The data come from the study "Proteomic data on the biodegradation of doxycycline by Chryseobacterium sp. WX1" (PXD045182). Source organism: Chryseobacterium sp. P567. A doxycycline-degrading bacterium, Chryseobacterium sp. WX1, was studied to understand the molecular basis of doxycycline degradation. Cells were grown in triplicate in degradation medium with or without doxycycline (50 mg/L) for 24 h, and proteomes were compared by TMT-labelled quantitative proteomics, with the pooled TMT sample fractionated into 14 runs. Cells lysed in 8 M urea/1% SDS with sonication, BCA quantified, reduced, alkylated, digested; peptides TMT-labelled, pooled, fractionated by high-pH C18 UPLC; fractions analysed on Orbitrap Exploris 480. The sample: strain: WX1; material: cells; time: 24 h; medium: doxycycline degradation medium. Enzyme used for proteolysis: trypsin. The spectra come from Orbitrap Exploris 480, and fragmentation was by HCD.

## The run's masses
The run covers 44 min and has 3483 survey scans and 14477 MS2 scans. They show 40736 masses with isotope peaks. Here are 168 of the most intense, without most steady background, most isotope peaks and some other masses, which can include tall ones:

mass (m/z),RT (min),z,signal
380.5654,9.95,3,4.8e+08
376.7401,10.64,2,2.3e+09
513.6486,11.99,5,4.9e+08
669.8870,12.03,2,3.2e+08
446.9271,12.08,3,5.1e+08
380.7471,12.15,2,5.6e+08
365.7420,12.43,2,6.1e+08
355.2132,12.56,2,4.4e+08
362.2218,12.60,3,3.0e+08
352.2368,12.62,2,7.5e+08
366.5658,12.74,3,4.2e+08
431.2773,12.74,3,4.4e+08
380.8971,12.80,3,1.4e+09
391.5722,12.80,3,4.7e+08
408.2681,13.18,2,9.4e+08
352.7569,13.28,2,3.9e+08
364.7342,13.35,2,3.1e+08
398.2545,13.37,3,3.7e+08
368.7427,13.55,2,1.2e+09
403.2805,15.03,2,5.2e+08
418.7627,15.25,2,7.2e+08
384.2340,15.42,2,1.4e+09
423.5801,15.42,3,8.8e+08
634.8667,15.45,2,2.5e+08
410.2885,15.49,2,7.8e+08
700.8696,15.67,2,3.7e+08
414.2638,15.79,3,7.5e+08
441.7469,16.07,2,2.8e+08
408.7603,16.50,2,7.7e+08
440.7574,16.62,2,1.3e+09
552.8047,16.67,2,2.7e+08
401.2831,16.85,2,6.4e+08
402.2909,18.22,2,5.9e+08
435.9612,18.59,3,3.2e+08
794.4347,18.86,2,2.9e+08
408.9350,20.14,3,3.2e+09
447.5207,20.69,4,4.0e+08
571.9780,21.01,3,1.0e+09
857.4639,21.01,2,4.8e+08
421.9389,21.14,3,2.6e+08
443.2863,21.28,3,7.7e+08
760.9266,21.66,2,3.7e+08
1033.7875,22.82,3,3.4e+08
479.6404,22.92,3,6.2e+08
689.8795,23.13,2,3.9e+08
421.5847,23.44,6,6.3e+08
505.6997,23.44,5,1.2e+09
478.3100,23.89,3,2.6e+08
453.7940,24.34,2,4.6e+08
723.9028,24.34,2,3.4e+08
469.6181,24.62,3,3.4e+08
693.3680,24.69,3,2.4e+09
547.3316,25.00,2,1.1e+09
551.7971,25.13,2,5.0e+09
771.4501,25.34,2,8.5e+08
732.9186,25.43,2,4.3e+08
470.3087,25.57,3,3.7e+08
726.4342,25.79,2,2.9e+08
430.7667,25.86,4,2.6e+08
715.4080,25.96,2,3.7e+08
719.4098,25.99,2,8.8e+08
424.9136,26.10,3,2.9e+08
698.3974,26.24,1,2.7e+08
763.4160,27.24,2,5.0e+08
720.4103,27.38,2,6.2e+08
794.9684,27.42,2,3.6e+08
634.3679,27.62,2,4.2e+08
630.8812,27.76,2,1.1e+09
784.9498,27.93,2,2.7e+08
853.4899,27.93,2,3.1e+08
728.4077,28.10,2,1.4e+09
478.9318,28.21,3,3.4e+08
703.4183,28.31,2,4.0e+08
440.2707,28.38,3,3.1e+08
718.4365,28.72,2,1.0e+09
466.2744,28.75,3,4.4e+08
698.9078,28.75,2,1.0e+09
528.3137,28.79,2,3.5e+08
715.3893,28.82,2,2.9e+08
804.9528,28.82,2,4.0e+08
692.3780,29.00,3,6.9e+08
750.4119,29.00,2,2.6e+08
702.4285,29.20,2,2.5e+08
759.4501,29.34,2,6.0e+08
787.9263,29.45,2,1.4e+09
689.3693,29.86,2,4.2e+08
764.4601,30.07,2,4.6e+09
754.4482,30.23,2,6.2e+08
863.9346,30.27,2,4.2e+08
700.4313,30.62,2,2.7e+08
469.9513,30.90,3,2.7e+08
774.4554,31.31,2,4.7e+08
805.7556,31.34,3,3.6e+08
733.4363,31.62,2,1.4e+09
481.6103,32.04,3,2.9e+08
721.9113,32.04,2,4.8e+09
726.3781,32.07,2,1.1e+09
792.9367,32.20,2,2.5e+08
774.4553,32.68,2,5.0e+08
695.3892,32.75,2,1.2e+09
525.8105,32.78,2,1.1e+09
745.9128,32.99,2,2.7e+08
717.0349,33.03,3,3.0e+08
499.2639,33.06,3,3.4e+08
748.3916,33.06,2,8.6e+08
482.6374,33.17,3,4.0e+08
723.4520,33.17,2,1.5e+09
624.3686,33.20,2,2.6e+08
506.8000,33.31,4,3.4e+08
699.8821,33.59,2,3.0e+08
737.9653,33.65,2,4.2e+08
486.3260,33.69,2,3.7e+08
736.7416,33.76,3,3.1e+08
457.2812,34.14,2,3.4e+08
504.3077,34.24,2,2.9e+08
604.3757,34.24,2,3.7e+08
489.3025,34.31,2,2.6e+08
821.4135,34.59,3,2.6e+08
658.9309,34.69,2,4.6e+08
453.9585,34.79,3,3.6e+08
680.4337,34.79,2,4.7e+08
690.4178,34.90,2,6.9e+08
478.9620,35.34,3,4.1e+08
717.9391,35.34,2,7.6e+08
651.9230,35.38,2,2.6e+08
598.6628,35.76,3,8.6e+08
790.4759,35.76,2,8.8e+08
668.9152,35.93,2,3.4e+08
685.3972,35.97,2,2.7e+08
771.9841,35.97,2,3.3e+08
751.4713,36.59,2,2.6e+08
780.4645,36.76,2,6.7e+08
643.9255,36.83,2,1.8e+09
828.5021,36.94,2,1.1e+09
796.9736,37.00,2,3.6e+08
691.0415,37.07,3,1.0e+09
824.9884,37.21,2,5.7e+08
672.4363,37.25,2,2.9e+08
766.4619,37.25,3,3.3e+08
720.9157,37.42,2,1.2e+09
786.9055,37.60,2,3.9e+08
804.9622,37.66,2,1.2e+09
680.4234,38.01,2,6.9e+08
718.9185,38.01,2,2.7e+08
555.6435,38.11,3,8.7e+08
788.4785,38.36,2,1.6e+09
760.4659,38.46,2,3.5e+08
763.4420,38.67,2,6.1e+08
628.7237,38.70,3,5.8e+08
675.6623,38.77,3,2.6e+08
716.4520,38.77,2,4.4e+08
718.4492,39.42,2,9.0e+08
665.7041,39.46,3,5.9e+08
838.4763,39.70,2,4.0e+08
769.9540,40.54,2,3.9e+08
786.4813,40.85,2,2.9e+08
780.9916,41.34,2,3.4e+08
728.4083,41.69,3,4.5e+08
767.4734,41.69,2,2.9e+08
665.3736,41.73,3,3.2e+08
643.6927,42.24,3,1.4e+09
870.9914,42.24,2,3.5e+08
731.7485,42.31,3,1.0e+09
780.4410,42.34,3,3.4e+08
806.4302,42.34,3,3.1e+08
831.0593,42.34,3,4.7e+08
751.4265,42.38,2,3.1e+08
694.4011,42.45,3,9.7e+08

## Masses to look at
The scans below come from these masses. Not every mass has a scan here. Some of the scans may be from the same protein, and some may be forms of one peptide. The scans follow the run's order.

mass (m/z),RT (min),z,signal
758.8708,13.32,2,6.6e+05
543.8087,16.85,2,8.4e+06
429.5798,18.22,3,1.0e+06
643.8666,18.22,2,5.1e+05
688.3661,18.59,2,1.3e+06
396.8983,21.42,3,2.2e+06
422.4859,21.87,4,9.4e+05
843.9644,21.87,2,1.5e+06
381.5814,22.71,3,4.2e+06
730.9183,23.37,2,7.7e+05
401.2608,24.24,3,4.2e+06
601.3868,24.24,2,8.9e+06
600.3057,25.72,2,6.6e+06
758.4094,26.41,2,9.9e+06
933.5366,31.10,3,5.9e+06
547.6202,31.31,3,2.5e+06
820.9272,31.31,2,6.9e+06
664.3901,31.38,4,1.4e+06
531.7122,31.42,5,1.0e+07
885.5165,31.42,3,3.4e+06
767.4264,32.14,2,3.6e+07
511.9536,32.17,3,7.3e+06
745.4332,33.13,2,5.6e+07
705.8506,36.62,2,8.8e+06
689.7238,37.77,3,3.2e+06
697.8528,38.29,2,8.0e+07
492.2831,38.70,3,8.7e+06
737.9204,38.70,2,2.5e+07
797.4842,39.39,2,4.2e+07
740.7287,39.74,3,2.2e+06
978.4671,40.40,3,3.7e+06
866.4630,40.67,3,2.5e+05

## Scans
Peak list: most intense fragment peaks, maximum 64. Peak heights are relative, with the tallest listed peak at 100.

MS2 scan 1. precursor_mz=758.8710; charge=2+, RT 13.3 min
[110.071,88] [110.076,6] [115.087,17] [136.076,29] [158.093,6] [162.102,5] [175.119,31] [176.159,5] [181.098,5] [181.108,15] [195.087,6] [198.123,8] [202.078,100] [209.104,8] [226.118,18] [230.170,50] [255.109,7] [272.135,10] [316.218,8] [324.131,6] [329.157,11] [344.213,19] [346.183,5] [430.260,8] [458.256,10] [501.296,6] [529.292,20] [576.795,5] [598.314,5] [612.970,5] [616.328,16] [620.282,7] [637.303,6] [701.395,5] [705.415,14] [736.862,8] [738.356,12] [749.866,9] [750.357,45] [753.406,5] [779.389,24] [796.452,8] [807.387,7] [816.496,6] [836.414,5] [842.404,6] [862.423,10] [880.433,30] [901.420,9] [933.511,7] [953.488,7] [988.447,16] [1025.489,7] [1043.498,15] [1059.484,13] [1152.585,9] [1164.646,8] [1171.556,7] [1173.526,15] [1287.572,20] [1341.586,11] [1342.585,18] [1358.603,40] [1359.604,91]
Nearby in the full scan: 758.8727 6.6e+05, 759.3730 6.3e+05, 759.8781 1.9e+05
Call: (tmt)-NNASYTYQGNR
Estimated probability: 99%
Peak identities: {"y1": 175.119, "y3": 346.183, "y5": 637.303, "y6": 738.356, "y7": 901.420, "y8": 988.447, "y9": 1059.484, "y10": 1173.526, "b1": 344.213, "b2": 458.256, "b3": 529.292, "b4": 616.328, "b5": 779.389, "b6": 880.433, "b7": 1043.498, "b8": 1171.556, "y1-NH3": 158.093, "y2-NH3": 272.135, "y3-NH3": 329.157, "y5-NH3": 620.282, "b4-H2O": 598.314, "b6-H2O": 862.423, "b7-H2O": 1025.489, "a1": 316.218, "a2": 430.260, "a3": 501.296, "precursor-H2O^2": 749.866, "precursor-NH3^2": 750.357, "imm Y": 136.076, "whole tag": 230.170}

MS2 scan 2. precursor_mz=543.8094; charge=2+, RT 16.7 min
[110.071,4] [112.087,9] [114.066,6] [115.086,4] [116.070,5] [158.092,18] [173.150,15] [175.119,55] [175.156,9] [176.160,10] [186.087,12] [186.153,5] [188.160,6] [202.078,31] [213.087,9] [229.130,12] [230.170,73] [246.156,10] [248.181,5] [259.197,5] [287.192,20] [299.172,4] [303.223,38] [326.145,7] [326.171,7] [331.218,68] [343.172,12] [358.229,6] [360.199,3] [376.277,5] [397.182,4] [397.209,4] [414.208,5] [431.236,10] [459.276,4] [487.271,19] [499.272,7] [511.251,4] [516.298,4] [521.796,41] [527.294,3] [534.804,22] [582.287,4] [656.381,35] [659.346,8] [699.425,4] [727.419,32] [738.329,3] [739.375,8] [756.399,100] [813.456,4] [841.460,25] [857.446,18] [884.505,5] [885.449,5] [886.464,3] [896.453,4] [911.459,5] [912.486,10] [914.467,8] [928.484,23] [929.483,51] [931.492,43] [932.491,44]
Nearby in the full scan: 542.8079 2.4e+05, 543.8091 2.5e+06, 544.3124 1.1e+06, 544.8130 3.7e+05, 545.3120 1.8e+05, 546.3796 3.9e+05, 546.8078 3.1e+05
Call: (tmt)-TPDIANAR
Estimated probability: 99%
Peak identities: {"y1": 175.119, "y2": 246.156, "y3": 360.199, "y4": 431.236, "y6": 659.346, "y7": 756.399, "b1": 331.218, "b4": 656.381, "b5": 727.419, "b6": 841.460, "y1-NH3": 158.092, "y2-NH3": 229.130, "y3-NH3": 343.172, "y4-NH3": 414.208, "y5-NH3": 527.294, "y7-NH3": 739.375, "a1": 303.223, "a5": 699.425, "precursor-H2O^2": 534.804, "int AN": 186.087, "int PD": 213.087, "int IAN": 299.172, "int PDI": 326.171, "int PDIA": 397.209, "int PDIAN": 511.251, "int PDIANA": 582.287, "imm R-NH3": 112.087, "whole tag": 230.170}

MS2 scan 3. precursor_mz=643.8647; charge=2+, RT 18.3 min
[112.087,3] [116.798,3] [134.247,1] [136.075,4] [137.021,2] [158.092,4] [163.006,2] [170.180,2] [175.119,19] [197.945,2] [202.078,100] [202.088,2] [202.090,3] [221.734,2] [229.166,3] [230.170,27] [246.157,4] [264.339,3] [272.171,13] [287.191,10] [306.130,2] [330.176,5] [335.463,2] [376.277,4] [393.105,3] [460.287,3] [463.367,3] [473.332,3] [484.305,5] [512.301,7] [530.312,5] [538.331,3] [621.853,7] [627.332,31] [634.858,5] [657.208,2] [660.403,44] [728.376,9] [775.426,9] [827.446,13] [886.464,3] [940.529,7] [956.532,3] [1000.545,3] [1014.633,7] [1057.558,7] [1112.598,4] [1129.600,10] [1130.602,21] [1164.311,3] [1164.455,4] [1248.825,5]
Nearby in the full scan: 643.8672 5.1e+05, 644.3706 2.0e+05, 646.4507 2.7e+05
Call: (tmt)-GPQN(deam)TVITAR
Estimated probability: 99%
Peak identities: {"y1": 175.119, "y2": 246.157, "y4": 460.287, "y6": 660.403, "y7": 775.426, "y9": 1000.545, "b1": 287.191, "b3": 512.301, "b4": 627.332, "b5": 728.376, "b6": 827.446, "b7": 940.529, "y1-NH3": 158.092, "y3-NH3": 330.176, "y8-NH3": 886.464, "a3": 484.305, "precursor-H2O^2": 634.858, "imm R-NH3": 112.087, "whole tag": 230.170}

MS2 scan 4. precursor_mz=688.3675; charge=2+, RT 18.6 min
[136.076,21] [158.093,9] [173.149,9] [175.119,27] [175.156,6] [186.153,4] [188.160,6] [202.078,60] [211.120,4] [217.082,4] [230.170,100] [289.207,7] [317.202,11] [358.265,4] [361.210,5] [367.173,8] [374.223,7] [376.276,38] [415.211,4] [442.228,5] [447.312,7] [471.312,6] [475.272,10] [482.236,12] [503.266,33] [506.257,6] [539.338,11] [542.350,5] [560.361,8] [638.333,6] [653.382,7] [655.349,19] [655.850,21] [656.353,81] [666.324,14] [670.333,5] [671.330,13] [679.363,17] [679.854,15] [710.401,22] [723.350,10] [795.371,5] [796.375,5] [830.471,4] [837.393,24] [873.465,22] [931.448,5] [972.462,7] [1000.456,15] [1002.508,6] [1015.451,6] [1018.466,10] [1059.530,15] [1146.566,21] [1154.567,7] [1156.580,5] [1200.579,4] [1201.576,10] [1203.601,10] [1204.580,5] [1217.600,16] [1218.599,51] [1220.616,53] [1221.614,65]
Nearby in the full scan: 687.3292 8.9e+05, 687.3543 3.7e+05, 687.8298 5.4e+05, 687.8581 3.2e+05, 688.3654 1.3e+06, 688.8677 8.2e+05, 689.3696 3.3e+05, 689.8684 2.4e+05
Call: (tmt)-SGEYGNYK(tmt)
Estimated probability: 99%
Peak identities: {"y1": 376.276, "y2": 539.338, "y3": 653.382, "y4": 710.401, "y5": 873.465, "y6": 1002.508, "y7": 1059.530, "b1": 317.202, "b2": 374.223, "b3": 503.266, "b4": 666.324, "b5": 723.350, "b6": 837.393, "b7": 1000.456, "y1-H2O": 358.265, "a1": 289.207, "a3": 475.272, "a4": 638.333, "a7": 972.462, "precursor-H2O^2": 679.363, "precursor-NH3^2": 679.854, "imm Y": 136.076, "whole tag": 230.170}

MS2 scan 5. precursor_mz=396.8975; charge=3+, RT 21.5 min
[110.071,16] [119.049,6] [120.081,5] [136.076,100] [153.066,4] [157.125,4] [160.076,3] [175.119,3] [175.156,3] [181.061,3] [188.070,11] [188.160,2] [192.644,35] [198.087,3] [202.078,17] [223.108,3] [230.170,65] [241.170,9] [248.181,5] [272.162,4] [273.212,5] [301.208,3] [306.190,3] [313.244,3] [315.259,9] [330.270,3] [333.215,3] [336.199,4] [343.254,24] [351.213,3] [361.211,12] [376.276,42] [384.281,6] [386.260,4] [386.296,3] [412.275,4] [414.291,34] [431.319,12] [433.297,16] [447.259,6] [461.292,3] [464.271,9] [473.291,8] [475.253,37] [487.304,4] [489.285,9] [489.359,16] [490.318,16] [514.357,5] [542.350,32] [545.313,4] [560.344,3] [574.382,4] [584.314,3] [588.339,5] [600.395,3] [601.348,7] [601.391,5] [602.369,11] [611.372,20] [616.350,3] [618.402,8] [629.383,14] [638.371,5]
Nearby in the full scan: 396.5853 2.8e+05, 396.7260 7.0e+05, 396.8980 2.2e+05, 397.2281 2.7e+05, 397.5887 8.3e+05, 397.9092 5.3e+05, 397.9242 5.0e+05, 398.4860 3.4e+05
Call: no reliable match

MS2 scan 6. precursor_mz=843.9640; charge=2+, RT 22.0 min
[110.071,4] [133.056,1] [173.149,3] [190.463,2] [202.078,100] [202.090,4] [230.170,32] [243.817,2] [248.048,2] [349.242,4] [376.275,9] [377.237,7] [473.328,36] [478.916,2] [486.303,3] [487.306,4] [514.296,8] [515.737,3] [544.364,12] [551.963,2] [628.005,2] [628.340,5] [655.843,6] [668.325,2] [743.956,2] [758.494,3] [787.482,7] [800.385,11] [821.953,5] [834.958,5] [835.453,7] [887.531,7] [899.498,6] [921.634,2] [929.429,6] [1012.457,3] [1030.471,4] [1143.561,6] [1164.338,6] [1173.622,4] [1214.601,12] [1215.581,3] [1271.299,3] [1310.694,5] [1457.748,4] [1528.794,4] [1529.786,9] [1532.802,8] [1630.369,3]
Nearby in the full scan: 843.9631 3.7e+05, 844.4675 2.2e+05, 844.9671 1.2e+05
Call: (tmt)-FHNGDETIAPK(tmt)
Estimated probability: 99%
Peak identities: {"y1": 376.275, "y2": 473.328, "y3": 544.364, "y5": 758.494, "y6": 887.531, "y9": 1173.622, "y10": 1310.694, "y10^2": 655.843, "b1": 377.237, "b2": 514.296, "b3": 628.340, "b5": 800.385, "b6": 929.429, "b7": 1030.471, "b7^2": 515.737, "b8": 1143.561, "b9": 1214.601, "b4-NH3": 668.325, "b7-H2O": 1012.457, "a1": 349.242, "a2": 486.303, "precursor-H2O^2": 834.958, "precursor-NH3^2": 835.453, "imm H": 110.071, "whole tag": 230.170}

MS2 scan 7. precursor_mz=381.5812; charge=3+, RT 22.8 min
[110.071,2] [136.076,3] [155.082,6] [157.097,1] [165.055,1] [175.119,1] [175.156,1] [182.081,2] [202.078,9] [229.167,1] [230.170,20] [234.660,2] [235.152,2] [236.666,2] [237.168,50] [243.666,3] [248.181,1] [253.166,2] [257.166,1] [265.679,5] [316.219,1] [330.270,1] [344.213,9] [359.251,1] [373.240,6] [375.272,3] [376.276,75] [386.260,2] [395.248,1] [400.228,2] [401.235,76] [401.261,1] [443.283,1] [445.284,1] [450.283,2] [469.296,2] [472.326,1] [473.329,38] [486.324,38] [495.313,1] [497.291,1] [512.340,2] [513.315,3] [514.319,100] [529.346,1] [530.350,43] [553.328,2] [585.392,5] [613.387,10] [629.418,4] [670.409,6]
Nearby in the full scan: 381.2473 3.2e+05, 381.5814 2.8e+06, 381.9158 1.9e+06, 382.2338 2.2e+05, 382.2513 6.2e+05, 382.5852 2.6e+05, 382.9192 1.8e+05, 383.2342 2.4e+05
Call: (tmt)-NGLVGPK(tmt)
Estimated probability: 99%
Peak identities: {"y1": 376.276, "y2": 473.329, "y2^2": 237.168, "y3": 530.350, "y3^2": 265.679, "y4": 629.418, "b1": 344.213, "b2": 401.235, "b3": 514.319, "b4": 613.387, "b5": 670.409, "y1-NH3": 359.251, "y3-H2O": 512.340, "y3-NH3^2": 257.166, "b3-NH3": 497.291, "a1": 316.219, "a2": 373.240, "a3": 486.324, "a4": 585.392, "int GP": 155.082, "int VG": 157.097, "whole tag": 230.170}

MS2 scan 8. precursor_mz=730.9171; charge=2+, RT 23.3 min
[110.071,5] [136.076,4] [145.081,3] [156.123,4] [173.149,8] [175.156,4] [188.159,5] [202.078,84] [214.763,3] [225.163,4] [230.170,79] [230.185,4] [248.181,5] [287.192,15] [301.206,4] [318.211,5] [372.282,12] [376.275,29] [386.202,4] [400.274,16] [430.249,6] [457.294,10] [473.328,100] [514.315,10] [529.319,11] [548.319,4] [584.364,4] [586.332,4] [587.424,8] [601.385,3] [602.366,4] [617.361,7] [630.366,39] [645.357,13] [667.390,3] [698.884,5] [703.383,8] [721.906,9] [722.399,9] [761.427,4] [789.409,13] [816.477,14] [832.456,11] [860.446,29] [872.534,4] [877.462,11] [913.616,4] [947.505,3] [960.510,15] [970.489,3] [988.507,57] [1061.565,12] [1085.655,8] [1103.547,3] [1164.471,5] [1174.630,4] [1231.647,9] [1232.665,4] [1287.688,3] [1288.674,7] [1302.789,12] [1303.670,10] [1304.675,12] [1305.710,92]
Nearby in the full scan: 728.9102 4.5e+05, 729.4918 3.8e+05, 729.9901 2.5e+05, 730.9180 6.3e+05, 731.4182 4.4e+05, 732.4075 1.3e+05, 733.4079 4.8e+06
Call: unknown

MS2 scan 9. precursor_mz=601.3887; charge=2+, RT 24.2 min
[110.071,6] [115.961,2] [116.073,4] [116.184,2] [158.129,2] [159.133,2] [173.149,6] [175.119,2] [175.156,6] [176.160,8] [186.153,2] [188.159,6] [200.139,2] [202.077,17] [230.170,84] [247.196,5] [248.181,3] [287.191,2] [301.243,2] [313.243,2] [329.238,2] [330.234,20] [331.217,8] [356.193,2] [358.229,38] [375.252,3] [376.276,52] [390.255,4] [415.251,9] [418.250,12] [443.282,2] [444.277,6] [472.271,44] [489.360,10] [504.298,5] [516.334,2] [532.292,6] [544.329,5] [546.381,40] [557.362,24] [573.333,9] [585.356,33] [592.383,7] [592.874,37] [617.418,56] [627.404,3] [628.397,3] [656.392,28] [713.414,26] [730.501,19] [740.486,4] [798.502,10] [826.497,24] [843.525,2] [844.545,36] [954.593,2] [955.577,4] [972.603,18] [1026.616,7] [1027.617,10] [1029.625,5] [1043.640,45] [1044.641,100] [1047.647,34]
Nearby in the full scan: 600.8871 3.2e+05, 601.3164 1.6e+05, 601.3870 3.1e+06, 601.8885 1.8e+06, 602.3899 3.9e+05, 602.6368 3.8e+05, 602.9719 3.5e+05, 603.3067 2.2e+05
Call: (tmt)-QNIAGIK(tmt)
Estimated probability: 90%
Peak identities: {"y1": 376.276, "y2": 489.360, "y3": 546.381, "y4": 617.418, "y5": 730.501, "y6": 844.545, "b1": 358.229, "b2": 472.271, "b3": 585.356, "b4": 656.392, "b5": 713.414, "b6": 826.497, "a1": 330.234, "a2": 444.277, "a3": 557.362, "a4": 628.397, "a6": 798.502, "precursor-H2O^2": 592.383, "precursor-NH3^2": 592.874, "int NIAG": 356.193, "whole tag": 230.170}

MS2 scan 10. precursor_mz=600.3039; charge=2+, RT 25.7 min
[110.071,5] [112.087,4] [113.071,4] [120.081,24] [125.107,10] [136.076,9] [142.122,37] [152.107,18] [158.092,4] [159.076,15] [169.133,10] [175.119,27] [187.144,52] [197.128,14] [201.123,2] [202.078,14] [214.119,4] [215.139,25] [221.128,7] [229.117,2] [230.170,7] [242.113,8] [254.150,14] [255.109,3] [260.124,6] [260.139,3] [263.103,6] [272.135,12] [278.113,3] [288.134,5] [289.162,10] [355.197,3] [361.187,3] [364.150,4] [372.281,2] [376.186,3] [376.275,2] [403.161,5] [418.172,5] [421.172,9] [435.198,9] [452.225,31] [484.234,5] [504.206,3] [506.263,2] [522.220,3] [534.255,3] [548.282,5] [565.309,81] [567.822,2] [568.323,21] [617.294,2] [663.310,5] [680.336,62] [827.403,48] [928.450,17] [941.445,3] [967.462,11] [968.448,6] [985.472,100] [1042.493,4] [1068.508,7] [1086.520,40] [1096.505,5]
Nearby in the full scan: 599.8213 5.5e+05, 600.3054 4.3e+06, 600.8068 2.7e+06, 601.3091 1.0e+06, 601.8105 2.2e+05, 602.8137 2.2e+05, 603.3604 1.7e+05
Call: LTGTFDIYNR
Estimated probability: 99%
Peak identities: {"y1": 175.119, "y2": 289.162, "y3": 452.225, "y4": 565.309, "y5": 680.336, "y6": 827.403, "y7": 928.450, "y8": 985.472, "y9": 1086.520, "b2": 215.139, "y1-NH3": 158.092, "y2-NH3": 272.135, "y3-NH3": 435.198, "y4-NH3": 548.282, "y5-NH3": 663.310, "y8-H2O": 967.462, "y8-NH3": 968.448, "y8-H2O^2": 484.234, "y9-H2O": 1068.508, "b2-H2O": 197.128, "b3-H2O": 254.150, "b4-H2O": 355.197, "b6-H2O": 617.294, "a2": 187.144, "int TG": 159.076, "int DI-CO": 201.123, "int DI": 229.117, "int TGT-H2O": 242.113, "int TGT": 260.124, "int FD": 263.103, "int YN": 278.113, "int TFD": 364.150, "int FDI": 376.186, "int GTFD": 421.172, "imm R-NH3": 112.087, "imm F": 120.081, "imm Y": 136.076}

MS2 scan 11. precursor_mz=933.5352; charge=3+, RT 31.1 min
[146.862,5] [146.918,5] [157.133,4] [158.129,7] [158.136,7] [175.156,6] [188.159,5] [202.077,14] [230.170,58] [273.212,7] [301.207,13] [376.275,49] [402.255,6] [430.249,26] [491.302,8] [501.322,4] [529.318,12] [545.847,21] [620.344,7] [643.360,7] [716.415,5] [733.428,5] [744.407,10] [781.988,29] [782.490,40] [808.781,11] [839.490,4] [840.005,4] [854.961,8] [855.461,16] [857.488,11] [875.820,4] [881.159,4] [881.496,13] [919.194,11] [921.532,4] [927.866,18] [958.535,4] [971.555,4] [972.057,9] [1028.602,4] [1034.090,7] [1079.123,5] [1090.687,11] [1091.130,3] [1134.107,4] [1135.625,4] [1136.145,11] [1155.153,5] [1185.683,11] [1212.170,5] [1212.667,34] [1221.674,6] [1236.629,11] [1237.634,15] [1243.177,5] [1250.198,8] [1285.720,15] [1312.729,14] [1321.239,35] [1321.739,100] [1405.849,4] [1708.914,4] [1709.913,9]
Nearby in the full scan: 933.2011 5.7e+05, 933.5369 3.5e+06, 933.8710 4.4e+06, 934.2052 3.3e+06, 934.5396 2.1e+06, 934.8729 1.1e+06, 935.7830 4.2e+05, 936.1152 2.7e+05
Call: (tmt)-AEVNTITYDK(tmt)DK(tmt)IEDK(tmt)
Estimated probability: 99%
Peak identities: {"y1": 376.275, "y2": 491.302, "y3": 620.344, "y4": 733.428, "y5": 1090.687, "y5^2": 545.847, "y7^2": 781.988, "y10^2": 971.555, "b1": 301.207, "b2": 430.249, "b3": 529.318, "b4": 643.360, "b5": 744.407, "b6": 857.488, "b7": 958.535, "b9": 1236.629, "b11": 1708.914, "b11^2": 854.961, "b15^2": 1212.170, "a1": 273.212, "a2": 402.255, "a3": 501.322, "a5": 716.415, "precursor-NH3^3": 927.866, "whole tag": 230.170, "y7^2 13C": 782.490, "b11^2 13C": 855.461, "y10^2 13C": 972.057, "b9 13C": 1237.634}

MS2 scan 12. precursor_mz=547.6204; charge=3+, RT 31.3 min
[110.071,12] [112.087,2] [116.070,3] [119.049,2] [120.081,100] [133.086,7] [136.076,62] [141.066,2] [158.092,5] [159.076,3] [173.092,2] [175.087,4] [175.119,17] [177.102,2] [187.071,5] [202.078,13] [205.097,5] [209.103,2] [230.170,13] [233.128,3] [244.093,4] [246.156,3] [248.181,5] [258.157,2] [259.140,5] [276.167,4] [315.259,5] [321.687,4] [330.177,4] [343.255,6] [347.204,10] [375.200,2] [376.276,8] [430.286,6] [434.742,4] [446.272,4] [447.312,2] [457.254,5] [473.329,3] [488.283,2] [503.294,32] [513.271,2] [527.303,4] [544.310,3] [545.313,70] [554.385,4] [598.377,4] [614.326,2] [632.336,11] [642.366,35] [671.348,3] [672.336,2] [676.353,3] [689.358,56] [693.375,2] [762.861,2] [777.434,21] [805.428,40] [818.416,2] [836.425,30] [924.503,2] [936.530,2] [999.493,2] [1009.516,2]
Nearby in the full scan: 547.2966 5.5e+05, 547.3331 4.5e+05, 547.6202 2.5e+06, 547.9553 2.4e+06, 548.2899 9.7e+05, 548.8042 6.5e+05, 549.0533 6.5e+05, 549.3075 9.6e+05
Call: (tmt)-ISDPYFGEGVATR
Estimated probability: 99%
Peak identities: {"y1": 175.119, "y2": 276.167, "y3": 347.204, "y4": 446.272, "y5": 503.294, "y6": 632.336, "y7": 689.358, "y8": 836.425, "y9": 999.493, "b1": 343.255, "b2": 430.286, "b3": 545.313, "b4": 642.366, "b5": 805.428, "b7": 1009.516, "y1-NH3": 158.092, "y2-H2O": 258.157, "y2-NH3": 259.140, "y3-NH3": 330.177, "y6-H2O": 614.326, "y7-H2O": 671.348, "y7-NH3": 672.336, "y8-H2O": 818.416, "b3-H2O": 527.303, "a1": 315.259, "a5": 777.434, "int GE-CO": 159.076, "int AT": 173.092, "int FG-CO": 177.102, "int GE": 187.071, "int FG": 205.097, "int GEG": 244.093, "imm R-NH3": 112.087, "imm F": 120.081, "imm Y": 136.076, "whole tag": 230.170}

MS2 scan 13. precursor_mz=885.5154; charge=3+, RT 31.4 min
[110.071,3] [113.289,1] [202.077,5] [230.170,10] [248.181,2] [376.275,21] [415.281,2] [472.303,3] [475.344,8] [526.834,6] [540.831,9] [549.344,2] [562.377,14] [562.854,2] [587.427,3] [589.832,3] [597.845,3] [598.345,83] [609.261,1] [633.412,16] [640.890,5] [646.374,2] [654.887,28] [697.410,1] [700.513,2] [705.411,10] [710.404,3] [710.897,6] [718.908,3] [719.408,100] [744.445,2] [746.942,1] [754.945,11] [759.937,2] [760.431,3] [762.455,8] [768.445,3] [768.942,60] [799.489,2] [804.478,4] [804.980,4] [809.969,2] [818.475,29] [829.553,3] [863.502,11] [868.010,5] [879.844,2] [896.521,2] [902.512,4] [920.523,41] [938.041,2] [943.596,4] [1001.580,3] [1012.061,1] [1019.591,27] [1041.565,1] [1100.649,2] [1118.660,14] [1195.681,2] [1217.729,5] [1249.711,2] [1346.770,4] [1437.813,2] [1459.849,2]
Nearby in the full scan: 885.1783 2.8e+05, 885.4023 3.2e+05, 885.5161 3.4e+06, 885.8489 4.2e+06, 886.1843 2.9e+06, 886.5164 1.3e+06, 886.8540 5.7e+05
Call: (tmt)-K(tmt)IENHDIEVVVGTEASVK(tmt)
Estimated probability: 99%
Peak identities: {"y1": 376.275, "y2": 475.344, "y3": 562.377, "y4": 633.412, "y5": 762.455, "y6": 863.502, "y7": 920.523, "y8": 1019.591, "y9": 1118.660, "y10": 1217.729, "y11": 1346.770, "y12": 1459.849, "b1": 587.427, "b2": 700.513, "b3": 829.553, "b3^2": 415.281, "b4": 943.596, "b4^2": 472.303, "b5^2": 540.831, "b6": 1195.681, "b6^2": 598.345, "b7^2": 654.887, "b8": 1437.813, "b8^2": 719.408, "b9^2": 768.942, "b10^2": 818.475, "b11^2": 868.010, "b12^2": 896.521, "y5-H2O": 744.445, "y7-H2O": 902.512, "y8-H2O": 1001.580, "y9-H2O": 1100.649, "b6-NH3^2": 589.832, "b7-NH3^2": 646.374, "b8-H2O^2": 710.404, "b8-NH3^2": 710.897, "b9-H2O^2": 759.937, "b9-NH3^2": 760.431, "b10-NH3^2": 809.969, "b13-H2O^2": 938.041, "precursor-NH3^3": 879.844, "imm H": 110.071, "whole tag": 230.170}

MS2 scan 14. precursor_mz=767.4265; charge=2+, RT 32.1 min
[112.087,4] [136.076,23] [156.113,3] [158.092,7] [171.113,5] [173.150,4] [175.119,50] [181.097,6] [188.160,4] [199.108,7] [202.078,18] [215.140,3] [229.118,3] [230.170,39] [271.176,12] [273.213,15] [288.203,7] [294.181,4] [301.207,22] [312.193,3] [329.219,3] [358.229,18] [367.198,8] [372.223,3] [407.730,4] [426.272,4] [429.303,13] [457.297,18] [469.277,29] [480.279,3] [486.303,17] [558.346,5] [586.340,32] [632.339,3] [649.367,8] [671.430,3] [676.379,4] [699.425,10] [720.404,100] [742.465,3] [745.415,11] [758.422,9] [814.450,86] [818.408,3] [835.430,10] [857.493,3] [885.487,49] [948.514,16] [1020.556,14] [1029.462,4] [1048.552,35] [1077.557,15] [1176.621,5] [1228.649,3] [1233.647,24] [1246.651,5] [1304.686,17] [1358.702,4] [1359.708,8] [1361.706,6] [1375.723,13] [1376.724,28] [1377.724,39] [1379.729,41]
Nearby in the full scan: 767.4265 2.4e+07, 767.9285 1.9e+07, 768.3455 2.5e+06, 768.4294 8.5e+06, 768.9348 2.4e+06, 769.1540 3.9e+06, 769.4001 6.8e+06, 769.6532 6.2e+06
Call: (tmt)-AGVELDAYPTLR
Estimated probability: 99%
Peak identities: {"y1": 175.119, "y2": 288.203, "y4": 486.303, "y5": 649.367, "y6": 720.404, "y7": 835.430, "y8": 948.514, "y9": 1077.557, "y10": 1176.621, "y11": 1233.647, "b1": 301.207, "b2": 358.229, "b3": 457.297, "b4": 586.340, "b5": 699.425, "b6": 814.450, "b7": 885.487, "b8": 1048.552, "b10": 1246.651, "y1-NH3": 158.092, "y2-NH3": 271.176, "y3-NH3": 372.223, "y4-NH3": 469.277, "y5-NH3": 632.339, "y7-NH3": 818.408, "b10-H2O": 1228.649, "a1": 273.213, "a3": 429.303, "a4": 558.346, "a5": 671.430, "a7": 857.493, "a8": 1020.556, "precursor-H2O^2": 758.422, "int PT-CO": 171.113, "int PT-H2O": 181.097, "int PT": 199.108, "int TL": 215.140, "int VE": 229.118, "int PTL-H2O": 294.181, "int PTL": 312.193, "imm R-NH3": 112.087, "imm Y": 136.076, "whole tag": 230.170}

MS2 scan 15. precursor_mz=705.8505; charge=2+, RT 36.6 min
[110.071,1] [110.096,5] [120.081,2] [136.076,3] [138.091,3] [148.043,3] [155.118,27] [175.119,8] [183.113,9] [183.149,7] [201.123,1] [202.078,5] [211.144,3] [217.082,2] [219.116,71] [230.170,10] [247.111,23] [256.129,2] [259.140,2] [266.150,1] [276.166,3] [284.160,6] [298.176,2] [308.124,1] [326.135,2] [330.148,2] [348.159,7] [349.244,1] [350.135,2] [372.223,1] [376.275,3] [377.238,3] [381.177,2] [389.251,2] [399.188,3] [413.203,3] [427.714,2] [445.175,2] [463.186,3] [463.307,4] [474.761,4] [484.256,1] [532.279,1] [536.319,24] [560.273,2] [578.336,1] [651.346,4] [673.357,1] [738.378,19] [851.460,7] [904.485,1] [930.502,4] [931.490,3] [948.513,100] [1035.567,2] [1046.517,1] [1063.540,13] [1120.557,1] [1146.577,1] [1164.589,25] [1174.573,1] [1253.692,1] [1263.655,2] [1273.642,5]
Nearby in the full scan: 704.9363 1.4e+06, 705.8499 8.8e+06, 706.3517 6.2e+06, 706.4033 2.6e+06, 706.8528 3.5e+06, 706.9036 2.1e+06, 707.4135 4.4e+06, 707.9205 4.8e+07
Call: M(ox)VTDPISDFLTR
Estimated probability: 99%
Peak identities: {"y1": 175.119, "y2": 276.166, "y3": 389.251, "y4": 536.319, "y5": 651.346, "y6": 738.378, "y7": 851.460, "y8": 948.513, "y8^2": 474.761, "y9": 1063.540, "y9^2": 532.279, "y10": 1164.589, "y11": 1263.655, "b2": 247.111, "b3": 348.159, "b4": 463.186, "y2-NH3": 259.140, "y3-NH3": 372.223, "y8-H2O": 930.502, "y8-NH3": 931.490, "y9-NH3": 1046.517, "y10-H2O": 1146.577, "b2-CH4SO": 183.113, "b3-CH4SO": 284.160, "b3-H2O": 330.148, "b4-CH4SO": 399.188, "b4-H2O": 445.175, "a2": 219.116, "int PI-CO": 183.149, "int VT": 201.123, "int PI": 211.144, "int TD": 217.082, "int PIS": 298.176, "int SDF": 350.135, "int VTDP": 413.203, "int PISDF": 560.273, "int PISDFL": 673.357, "imm F": 120.081}

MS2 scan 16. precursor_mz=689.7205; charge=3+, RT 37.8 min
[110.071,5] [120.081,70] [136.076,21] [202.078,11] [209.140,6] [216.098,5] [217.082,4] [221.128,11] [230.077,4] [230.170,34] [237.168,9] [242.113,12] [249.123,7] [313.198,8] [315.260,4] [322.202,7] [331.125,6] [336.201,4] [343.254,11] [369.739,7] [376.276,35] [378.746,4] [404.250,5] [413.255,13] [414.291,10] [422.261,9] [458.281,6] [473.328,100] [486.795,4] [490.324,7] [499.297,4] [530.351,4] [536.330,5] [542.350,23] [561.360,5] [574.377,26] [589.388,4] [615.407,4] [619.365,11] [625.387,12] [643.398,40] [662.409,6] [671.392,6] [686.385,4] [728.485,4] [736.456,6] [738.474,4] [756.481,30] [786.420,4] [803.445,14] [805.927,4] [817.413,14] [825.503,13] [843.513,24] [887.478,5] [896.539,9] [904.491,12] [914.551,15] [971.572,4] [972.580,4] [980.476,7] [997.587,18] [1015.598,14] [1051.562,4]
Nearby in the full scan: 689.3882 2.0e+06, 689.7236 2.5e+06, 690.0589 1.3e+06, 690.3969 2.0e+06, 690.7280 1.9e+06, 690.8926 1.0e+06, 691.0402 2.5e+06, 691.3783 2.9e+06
Call: (tmt)-LAQTLSATFTNDTPK(tmt) with an M+1 precursor
Estimated probability: 99%
Peak identities: {"y1": 376.276, "y2": 473.328, "y2^2": 237.168, "y3": 574.377, "y5": 803.445, "y6": 904.491, "y7": 1051.562, "b1": 343.254, "b2": 414.291, "b3": 542.350, "b4": 643.398, "b5": 756.481, "b6": 843.513, "b7": 914.551, "b8": 1015.598, "y4-H2O": 671.392, "y4-H2O^2": 336.201, "y5-NH3": 786.420, "b4-H2O": 625.387, "b5-H2O": 738.474, "b6-H2O": 825.503, "b7-H2O": 896.539, "b8-H2O": 997.587, "a1": 315.260, "a4": 615.407, "a5": 728.485, "int TN": 216.098, "int DT": 217.082, "int TF-CO": 221.128, "int ND": 230.077, "int TF": 249.123, "int TND": 331.125, "imm F": 120.081, "whole tag": 230.170}

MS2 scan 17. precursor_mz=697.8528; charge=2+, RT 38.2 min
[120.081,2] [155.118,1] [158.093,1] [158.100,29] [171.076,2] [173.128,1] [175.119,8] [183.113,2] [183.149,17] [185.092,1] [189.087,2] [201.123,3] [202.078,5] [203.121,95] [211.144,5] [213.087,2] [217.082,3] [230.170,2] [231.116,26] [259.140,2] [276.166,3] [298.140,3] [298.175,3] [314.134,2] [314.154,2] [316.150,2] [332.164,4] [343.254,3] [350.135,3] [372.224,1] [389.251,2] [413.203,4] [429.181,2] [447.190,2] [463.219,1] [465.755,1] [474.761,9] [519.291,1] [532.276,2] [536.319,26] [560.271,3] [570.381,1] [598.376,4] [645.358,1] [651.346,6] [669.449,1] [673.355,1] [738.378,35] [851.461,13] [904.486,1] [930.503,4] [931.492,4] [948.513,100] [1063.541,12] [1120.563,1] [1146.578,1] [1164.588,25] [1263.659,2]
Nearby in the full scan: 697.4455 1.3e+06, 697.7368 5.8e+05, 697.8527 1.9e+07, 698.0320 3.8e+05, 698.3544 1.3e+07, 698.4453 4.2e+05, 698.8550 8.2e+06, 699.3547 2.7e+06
Against scan 15, this peptide measures about 16.00 Da lighter. Shared peaks include scan 15's y6, y7, y8, y8^2, y9, y9^2, y10 and y11. Moved by the same mass: that scan's b2 to 231.116, b3 to 332.164, b4 to 447.190.
Call: MVTDPISDFLTR
Estimated probability: 99%
Peak identities: {"y1": 175.119, "y2": 276.166, "y3": 389.251, "y4": 536.319, "y5": 651.346, "y6": 738.378, "y7": 851.461, "y8": 948.513, "y8^2": 474.761, "y9": 1063.541, "y9^2": 532.276, "y10": 1164.588, "y11": 1263.659, "b2": 231.116, "b3": 332.164, "b4": 447.190, "y1-NH3": 158.093, "y2-NH3": 259.140, "y3-NH3": 372.224, "y4-NH3": 519.291, "y8-H2O": 930.503, "y8-NH3": 931.492, "y8-H2O^2": 465.755, "y10-H2O": 1146.578, "b3-H2O": 314.154, "b4-H2O": 429.181, "a2": 203.121, "int VT-CO": 173.128, "int VT-H2O": 183.113, "int PI-CO": 183.149, "int DP-CO": 185.092, "int TD-CO": 189.087, "int VT": 201.123, "int PI": 211.144, "int DP": 213.087, "int TD": 217.082, "int VTD-H2O": 298.140, "int PIS": 298.175, "int TDP": 314.134, "int VTD": 316.150, "int SDF": 350.135, "int VTDP": 413.203, "int ISDF": 463.219, "int PISDF": 560.271, "int PISDFL": 673.355, "imm F": 120.081}

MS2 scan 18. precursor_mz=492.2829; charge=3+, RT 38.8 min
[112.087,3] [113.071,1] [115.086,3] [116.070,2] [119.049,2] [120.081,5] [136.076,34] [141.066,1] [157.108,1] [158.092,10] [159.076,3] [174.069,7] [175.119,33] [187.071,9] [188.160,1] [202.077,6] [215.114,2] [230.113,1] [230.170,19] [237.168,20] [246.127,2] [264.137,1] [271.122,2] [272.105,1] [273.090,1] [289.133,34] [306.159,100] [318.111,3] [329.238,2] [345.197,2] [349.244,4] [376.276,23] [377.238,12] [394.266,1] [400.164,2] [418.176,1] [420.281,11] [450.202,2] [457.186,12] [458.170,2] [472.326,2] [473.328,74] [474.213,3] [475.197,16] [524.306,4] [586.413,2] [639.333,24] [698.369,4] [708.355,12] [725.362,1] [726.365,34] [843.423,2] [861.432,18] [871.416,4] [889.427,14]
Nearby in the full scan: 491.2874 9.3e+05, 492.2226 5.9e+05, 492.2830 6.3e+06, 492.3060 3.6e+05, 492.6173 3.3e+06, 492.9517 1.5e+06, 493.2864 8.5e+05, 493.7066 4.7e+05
Call: (tmt)-FFDSYIPK(tmt)
Estimated probability: 95%
Peak identities: {"y1": 376.276, "y2": 473.328, "y2^2": 237.168, "y3": 586.413, "b1": 377.238, "b2": 524.306, "b3": 639.333, "b4": 726.365, "b5": 889.427, "b4-H2O": 708.355, "b5-H2O": 871.416, "a1": 349.244, "a4": 698.369, "a5": 861.432, "imm F": 120.081, "imm Y": 136.076, "whole tag": 230.170}

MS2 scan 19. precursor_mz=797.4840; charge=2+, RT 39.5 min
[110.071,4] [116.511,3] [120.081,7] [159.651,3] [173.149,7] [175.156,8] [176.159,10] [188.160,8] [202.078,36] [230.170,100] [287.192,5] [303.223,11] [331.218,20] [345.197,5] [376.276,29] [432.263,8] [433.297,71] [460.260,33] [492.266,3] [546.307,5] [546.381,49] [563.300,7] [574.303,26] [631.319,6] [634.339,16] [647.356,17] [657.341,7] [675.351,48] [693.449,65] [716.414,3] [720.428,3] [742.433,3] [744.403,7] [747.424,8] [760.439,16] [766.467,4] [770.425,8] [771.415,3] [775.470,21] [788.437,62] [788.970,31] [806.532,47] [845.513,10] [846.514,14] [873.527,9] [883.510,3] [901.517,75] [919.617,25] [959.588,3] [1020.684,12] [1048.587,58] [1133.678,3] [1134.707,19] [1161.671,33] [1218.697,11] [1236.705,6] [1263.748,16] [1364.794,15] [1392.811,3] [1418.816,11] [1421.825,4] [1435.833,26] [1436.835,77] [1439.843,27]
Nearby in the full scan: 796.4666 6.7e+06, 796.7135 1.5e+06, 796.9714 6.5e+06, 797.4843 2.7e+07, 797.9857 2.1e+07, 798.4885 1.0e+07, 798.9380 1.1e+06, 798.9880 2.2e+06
Call: (tmt)-TENTLLFLGK(tmt)
Estimated probability: 99%
Peak identities: {"y1": 376.276, "y2": 433.297, "y3": 546.381, "y4": 693.449, "y5": 806.532, "y6": 919.617, "y8": 1134.707, "y9": 1263.748, "b1": 331.218, "b2": 460.260, "b3": 574.303, "b4": 675.351, "b5": 788.437, "b6": 901.517, "b7": 1048.587, "b8": 1161.671, "b9": 1218.697, "b4-H2O": 657.341, "b5-H2O": 770.425, "b5-NH3": 771.415, "b6-H2O": 883.510, "a1": 303.223, "a2": 432.263, "a3": 546.307, "a4": 647.356, "a5": 760.439, "a6": 873.527, "a8": 1133.678, "precursor-NH3^2": 788.970, "imm F": 120.081, "whole tag": 230.170}

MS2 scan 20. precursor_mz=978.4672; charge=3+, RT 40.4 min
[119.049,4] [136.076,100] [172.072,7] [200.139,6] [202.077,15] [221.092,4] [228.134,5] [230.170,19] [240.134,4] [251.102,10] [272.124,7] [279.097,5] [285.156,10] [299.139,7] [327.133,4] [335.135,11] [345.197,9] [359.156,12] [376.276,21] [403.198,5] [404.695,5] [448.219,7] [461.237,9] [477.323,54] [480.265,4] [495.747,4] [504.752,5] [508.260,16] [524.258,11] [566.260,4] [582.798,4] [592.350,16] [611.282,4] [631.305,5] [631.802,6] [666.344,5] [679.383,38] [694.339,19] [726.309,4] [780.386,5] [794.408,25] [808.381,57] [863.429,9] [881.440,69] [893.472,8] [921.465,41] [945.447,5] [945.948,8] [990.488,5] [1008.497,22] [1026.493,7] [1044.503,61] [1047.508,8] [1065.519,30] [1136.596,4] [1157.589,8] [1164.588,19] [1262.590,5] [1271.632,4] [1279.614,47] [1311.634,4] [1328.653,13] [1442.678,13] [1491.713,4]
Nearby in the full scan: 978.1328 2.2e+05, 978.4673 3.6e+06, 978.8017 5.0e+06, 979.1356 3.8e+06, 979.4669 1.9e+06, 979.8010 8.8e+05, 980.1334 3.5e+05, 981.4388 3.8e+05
Call: (tmt)-DYWNLSGVDYYGNLYSDSDTK(tmt)
Estimated probability: 99%
Peak identities: {"y1": 376.276, "y2": 477.323, "y3": 592.350, "y4": 679.383, "y5": 794.408, "y6": 881.440, "y7": 1044.503, "y8": 1157.589, "y9": 1271.632, "y10": 1328.653, "y11": 1491.713, "b1": 345.197, "b2": 508.260, "b3": 694.339, "b4": 808.381, "b5": 921.465, "b6": 1008.497, "b7": 1065.519, "b8": 1164.588, "b9": 1279.614, "b10": 1442.678, "y6-H2O": 863.429, "y7-H2O": 1026.493, "y10-NH3": 1311.634, "b6-H2O": 990.488, "b7-H2O": 1047.508, "b9-NH3": 1262.590, "a2": 480.265, "a3": 666.344, "a4": 780.386, "a5": 893.472, "a8": 1136.596, "int GN": 172.072, "int NL-CO": 200.139, "int YG": 221.092, "int NL": 228.134, "int YS": 251.102, "int GVD": 272.124, "int DY": 279.097, "int GNL": 285.156, "int YY-CO": 299.139, "int YY": 327.133, "int YGN": 335.135, "int SGVD": 359.156, "int YGNL": 448.219, "imm Y": 136.076, "whole tag": 230.170}

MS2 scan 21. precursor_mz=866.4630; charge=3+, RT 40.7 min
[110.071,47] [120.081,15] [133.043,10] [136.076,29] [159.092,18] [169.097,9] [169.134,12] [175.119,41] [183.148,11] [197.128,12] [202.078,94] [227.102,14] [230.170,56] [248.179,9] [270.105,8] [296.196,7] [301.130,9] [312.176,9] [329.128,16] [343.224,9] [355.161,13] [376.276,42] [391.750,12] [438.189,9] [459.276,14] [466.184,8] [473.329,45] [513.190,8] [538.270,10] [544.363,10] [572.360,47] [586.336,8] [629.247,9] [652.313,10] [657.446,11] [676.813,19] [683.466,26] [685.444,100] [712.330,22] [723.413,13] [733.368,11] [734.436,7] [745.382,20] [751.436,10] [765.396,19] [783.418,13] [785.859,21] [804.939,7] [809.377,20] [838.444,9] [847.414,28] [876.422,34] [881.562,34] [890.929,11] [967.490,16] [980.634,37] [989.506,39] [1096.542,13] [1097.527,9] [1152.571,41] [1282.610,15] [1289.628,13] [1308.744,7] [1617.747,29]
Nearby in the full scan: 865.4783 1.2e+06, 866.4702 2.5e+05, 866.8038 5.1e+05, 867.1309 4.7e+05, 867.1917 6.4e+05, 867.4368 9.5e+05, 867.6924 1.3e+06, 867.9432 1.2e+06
Call: (tmt)-TQLIPVVPAC(cam)HYLMGGIEVDR
Estimated probability: 99%
Peak identities: {"y1": 175.119, "y7": 745.382, "y8": 876.422, "y9": 989.506, "y10": 1152.571, "y11": 1289.628, "y14": 1617.747, "y14^2": 809.377, "b2": 459.276, "b3": 572.360, "b4": 685.444, "b6": 881.562, "b7": 980.634, "b10": 1308.744, "b11^2": 723.413, "b12^2": 804.939, "a3": 544.363, "a4": 657.446, "int PA": 169.097, "int PV-CO": 169.134, "int PV": 197.128, "int PVV": 296.196, "int HY": 301.130, "int PAC(cam)": 329.128, "int PAC(cam)H": 466.184, "int PAC(cam)HY": 629.247, "imm H": 110.071, "imm C(cam)": 133.043, "imm Y": 136.076, "whole tag": 230.170}

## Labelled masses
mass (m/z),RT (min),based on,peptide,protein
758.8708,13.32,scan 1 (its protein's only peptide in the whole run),(tmt)-NNASYTYQGNR,T9SS type A sorting domain-containing protein (A0A411DPI3) (rests on one peptide)
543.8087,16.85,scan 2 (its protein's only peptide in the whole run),(tmt)-TPDIANAR,Gfo/Idh/MocA family oxidoreductase (A0A1Z3W1Z0) (rests on one peptide)
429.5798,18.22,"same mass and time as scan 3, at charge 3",(tmt)-GPQN(deam)TVITAR,Linear amide C-N hydrolase (A0A411DJC6)
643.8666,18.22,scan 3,(tmt)-GPQN(deam)TVITAR,Linear amide C-N hydrolase (A0A411DJC6)
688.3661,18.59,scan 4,(tmt)-SGEYGNYK(tmt),SusC/RagA family TonB-linked outer membrane protein (A0A411DIJ2)
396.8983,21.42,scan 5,unlabelled,-
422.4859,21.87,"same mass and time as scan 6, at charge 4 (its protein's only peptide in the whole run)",(tmt)-FHNGDETIAPK(tmt),HD domain-containing protein (A0AAD0YTU4) (rests on one peptide)
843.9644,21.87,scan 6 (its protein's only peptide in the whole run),(tmt)-FHNGDETIAPK(tmt),HD domain-containing protein (A0AAD0YTU4) (rests on one peptide)
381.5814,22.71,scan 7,(tmt)-NGLVGPK(tmt),Linear amide C-N hydrolase (A0A411DJC6)
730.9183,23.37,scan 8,unlabelled,-
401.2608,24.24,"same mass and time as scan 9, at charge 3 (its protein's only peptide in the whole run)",(tmt)-QNIAGIK(tmt),SH3 domain-containing protein (A0A411DR01) (rests on one peptide)
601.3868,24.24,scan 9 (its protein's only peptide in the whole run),(tmt)-QNIAGIK(tmt),SH3 domain-containing protein (A0A411DR01) (rests on one peptide)
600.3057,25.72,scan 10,LTGTFDIYNR,SusC/RagA family TonB-linked outer membrane protein (A0A411DIJ2)
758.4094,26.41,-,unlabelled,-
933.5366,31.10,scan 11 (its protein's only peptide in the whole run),(tmt)-AEVNTITYDK(tmt)DK(tmt)IEDK(tmt),DNA-directed RNA polymerase subunit omega (A0A1Z3W5T2) (rests on one peptide)
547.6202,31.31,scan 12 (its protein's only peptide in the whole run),(tmt)-ISDPYFGEGVATR,TetR/AcrR family transcriptional regulator (A0A411DT59) (rests on one peptide)
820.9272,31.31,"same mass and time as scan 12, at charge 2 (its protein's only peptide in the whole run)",(tmt)-ISDPYFGEGVATR,TetR/AcrR family transcriptional regulator (A0A411DT59) (rests on one peptide)
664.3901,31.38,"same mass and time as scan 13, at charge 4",(tmt)-K(tmt)IENHDIEVVVGTEASVK(tmt),SusC/RagA family TonB-linked outer membrane protein (A0A411DIJ2)
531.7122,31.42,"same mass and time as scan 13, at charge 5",(tmt)-K(tmt)IENHDIEVVVGTEASVK(tmt),SusC/RagA family TonB-linked outer membrane protein (A0A411DIJ2)
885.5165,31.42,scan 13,(tmt)-K(tmt)IENHDIEVVVGTEASVK(tmt),SusC/RagA family TonB-linked outer membrane protein (A0A411DIJ2)
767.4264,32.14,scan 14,(tmt)-AGVELDAYPTLR,SusC/RagA family TonB-linked outer membrane protein (A0A411DIJ2)
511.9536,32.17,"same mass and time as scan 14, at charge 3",(tmt)-AGVELDAYPTLR,SusC/RagA family TonB-linked outer membrane protein (A0A411DIJ2)
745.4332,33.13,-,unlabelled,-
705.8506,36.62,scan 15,M(ox)VTDPISDFLTR,rpsH
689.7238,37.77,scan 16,(tmt)-LAQTLSATFTNDTPK(tmt) with an M+1 precursor,SusC/RagA family TonB-linked outer membrane protein (A0A411DIJ2)
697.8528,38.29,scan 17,MVTDPISDFLTR,rpsH
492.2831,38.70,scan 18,(tmt)-FFDSYIPK(tmt),SusC/RagA family TonB-linked outer membrane protein (A0A411DIJ2)
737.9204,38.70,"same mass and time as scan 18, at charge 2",(tmt)-FFDSYIPK(tmt),SusC/RagA family TonB-linked outer membrane protein (A0A411DIJ2)
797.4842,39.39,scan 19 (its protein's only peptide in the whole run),(tmt)-TENTLLFLGK(tmt),Uncharacterized protein (A0A411DN66) (rests on one peptide)
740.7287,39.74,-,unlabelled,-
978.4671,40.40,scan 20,(tmt)-DYWNLSGVDYYGNLYSDSDTK(tmt),SusC/RagA family TonB-linked outer membrane protein (A0A411DIJ2)
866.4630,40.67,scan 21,(tmt)-TQLIPVVPAC(cam)HYLMGGIEVDR,nadB

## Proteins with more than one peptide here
- Scans 3 and 7: 2 peptides of Linear amide C-N hydrolase (EU348_04590, A0A411DJC6, Chryseobacterium indologenes). These scans cover residues 31-40 and 62-68 of its 349 residues.
- Scans 4, 10, 13, 14, 16, 18 and 20: 7 peptides of SusC/RagA family TonB-linked outer membrane protein (EU348_03050, A0A411DIJ2, Chryseobacterium indologenes). These scans cover residues 276-290, 376-383, 436-453, 471-491, 635-644, 779-786 and 928-939 of its 949 residues.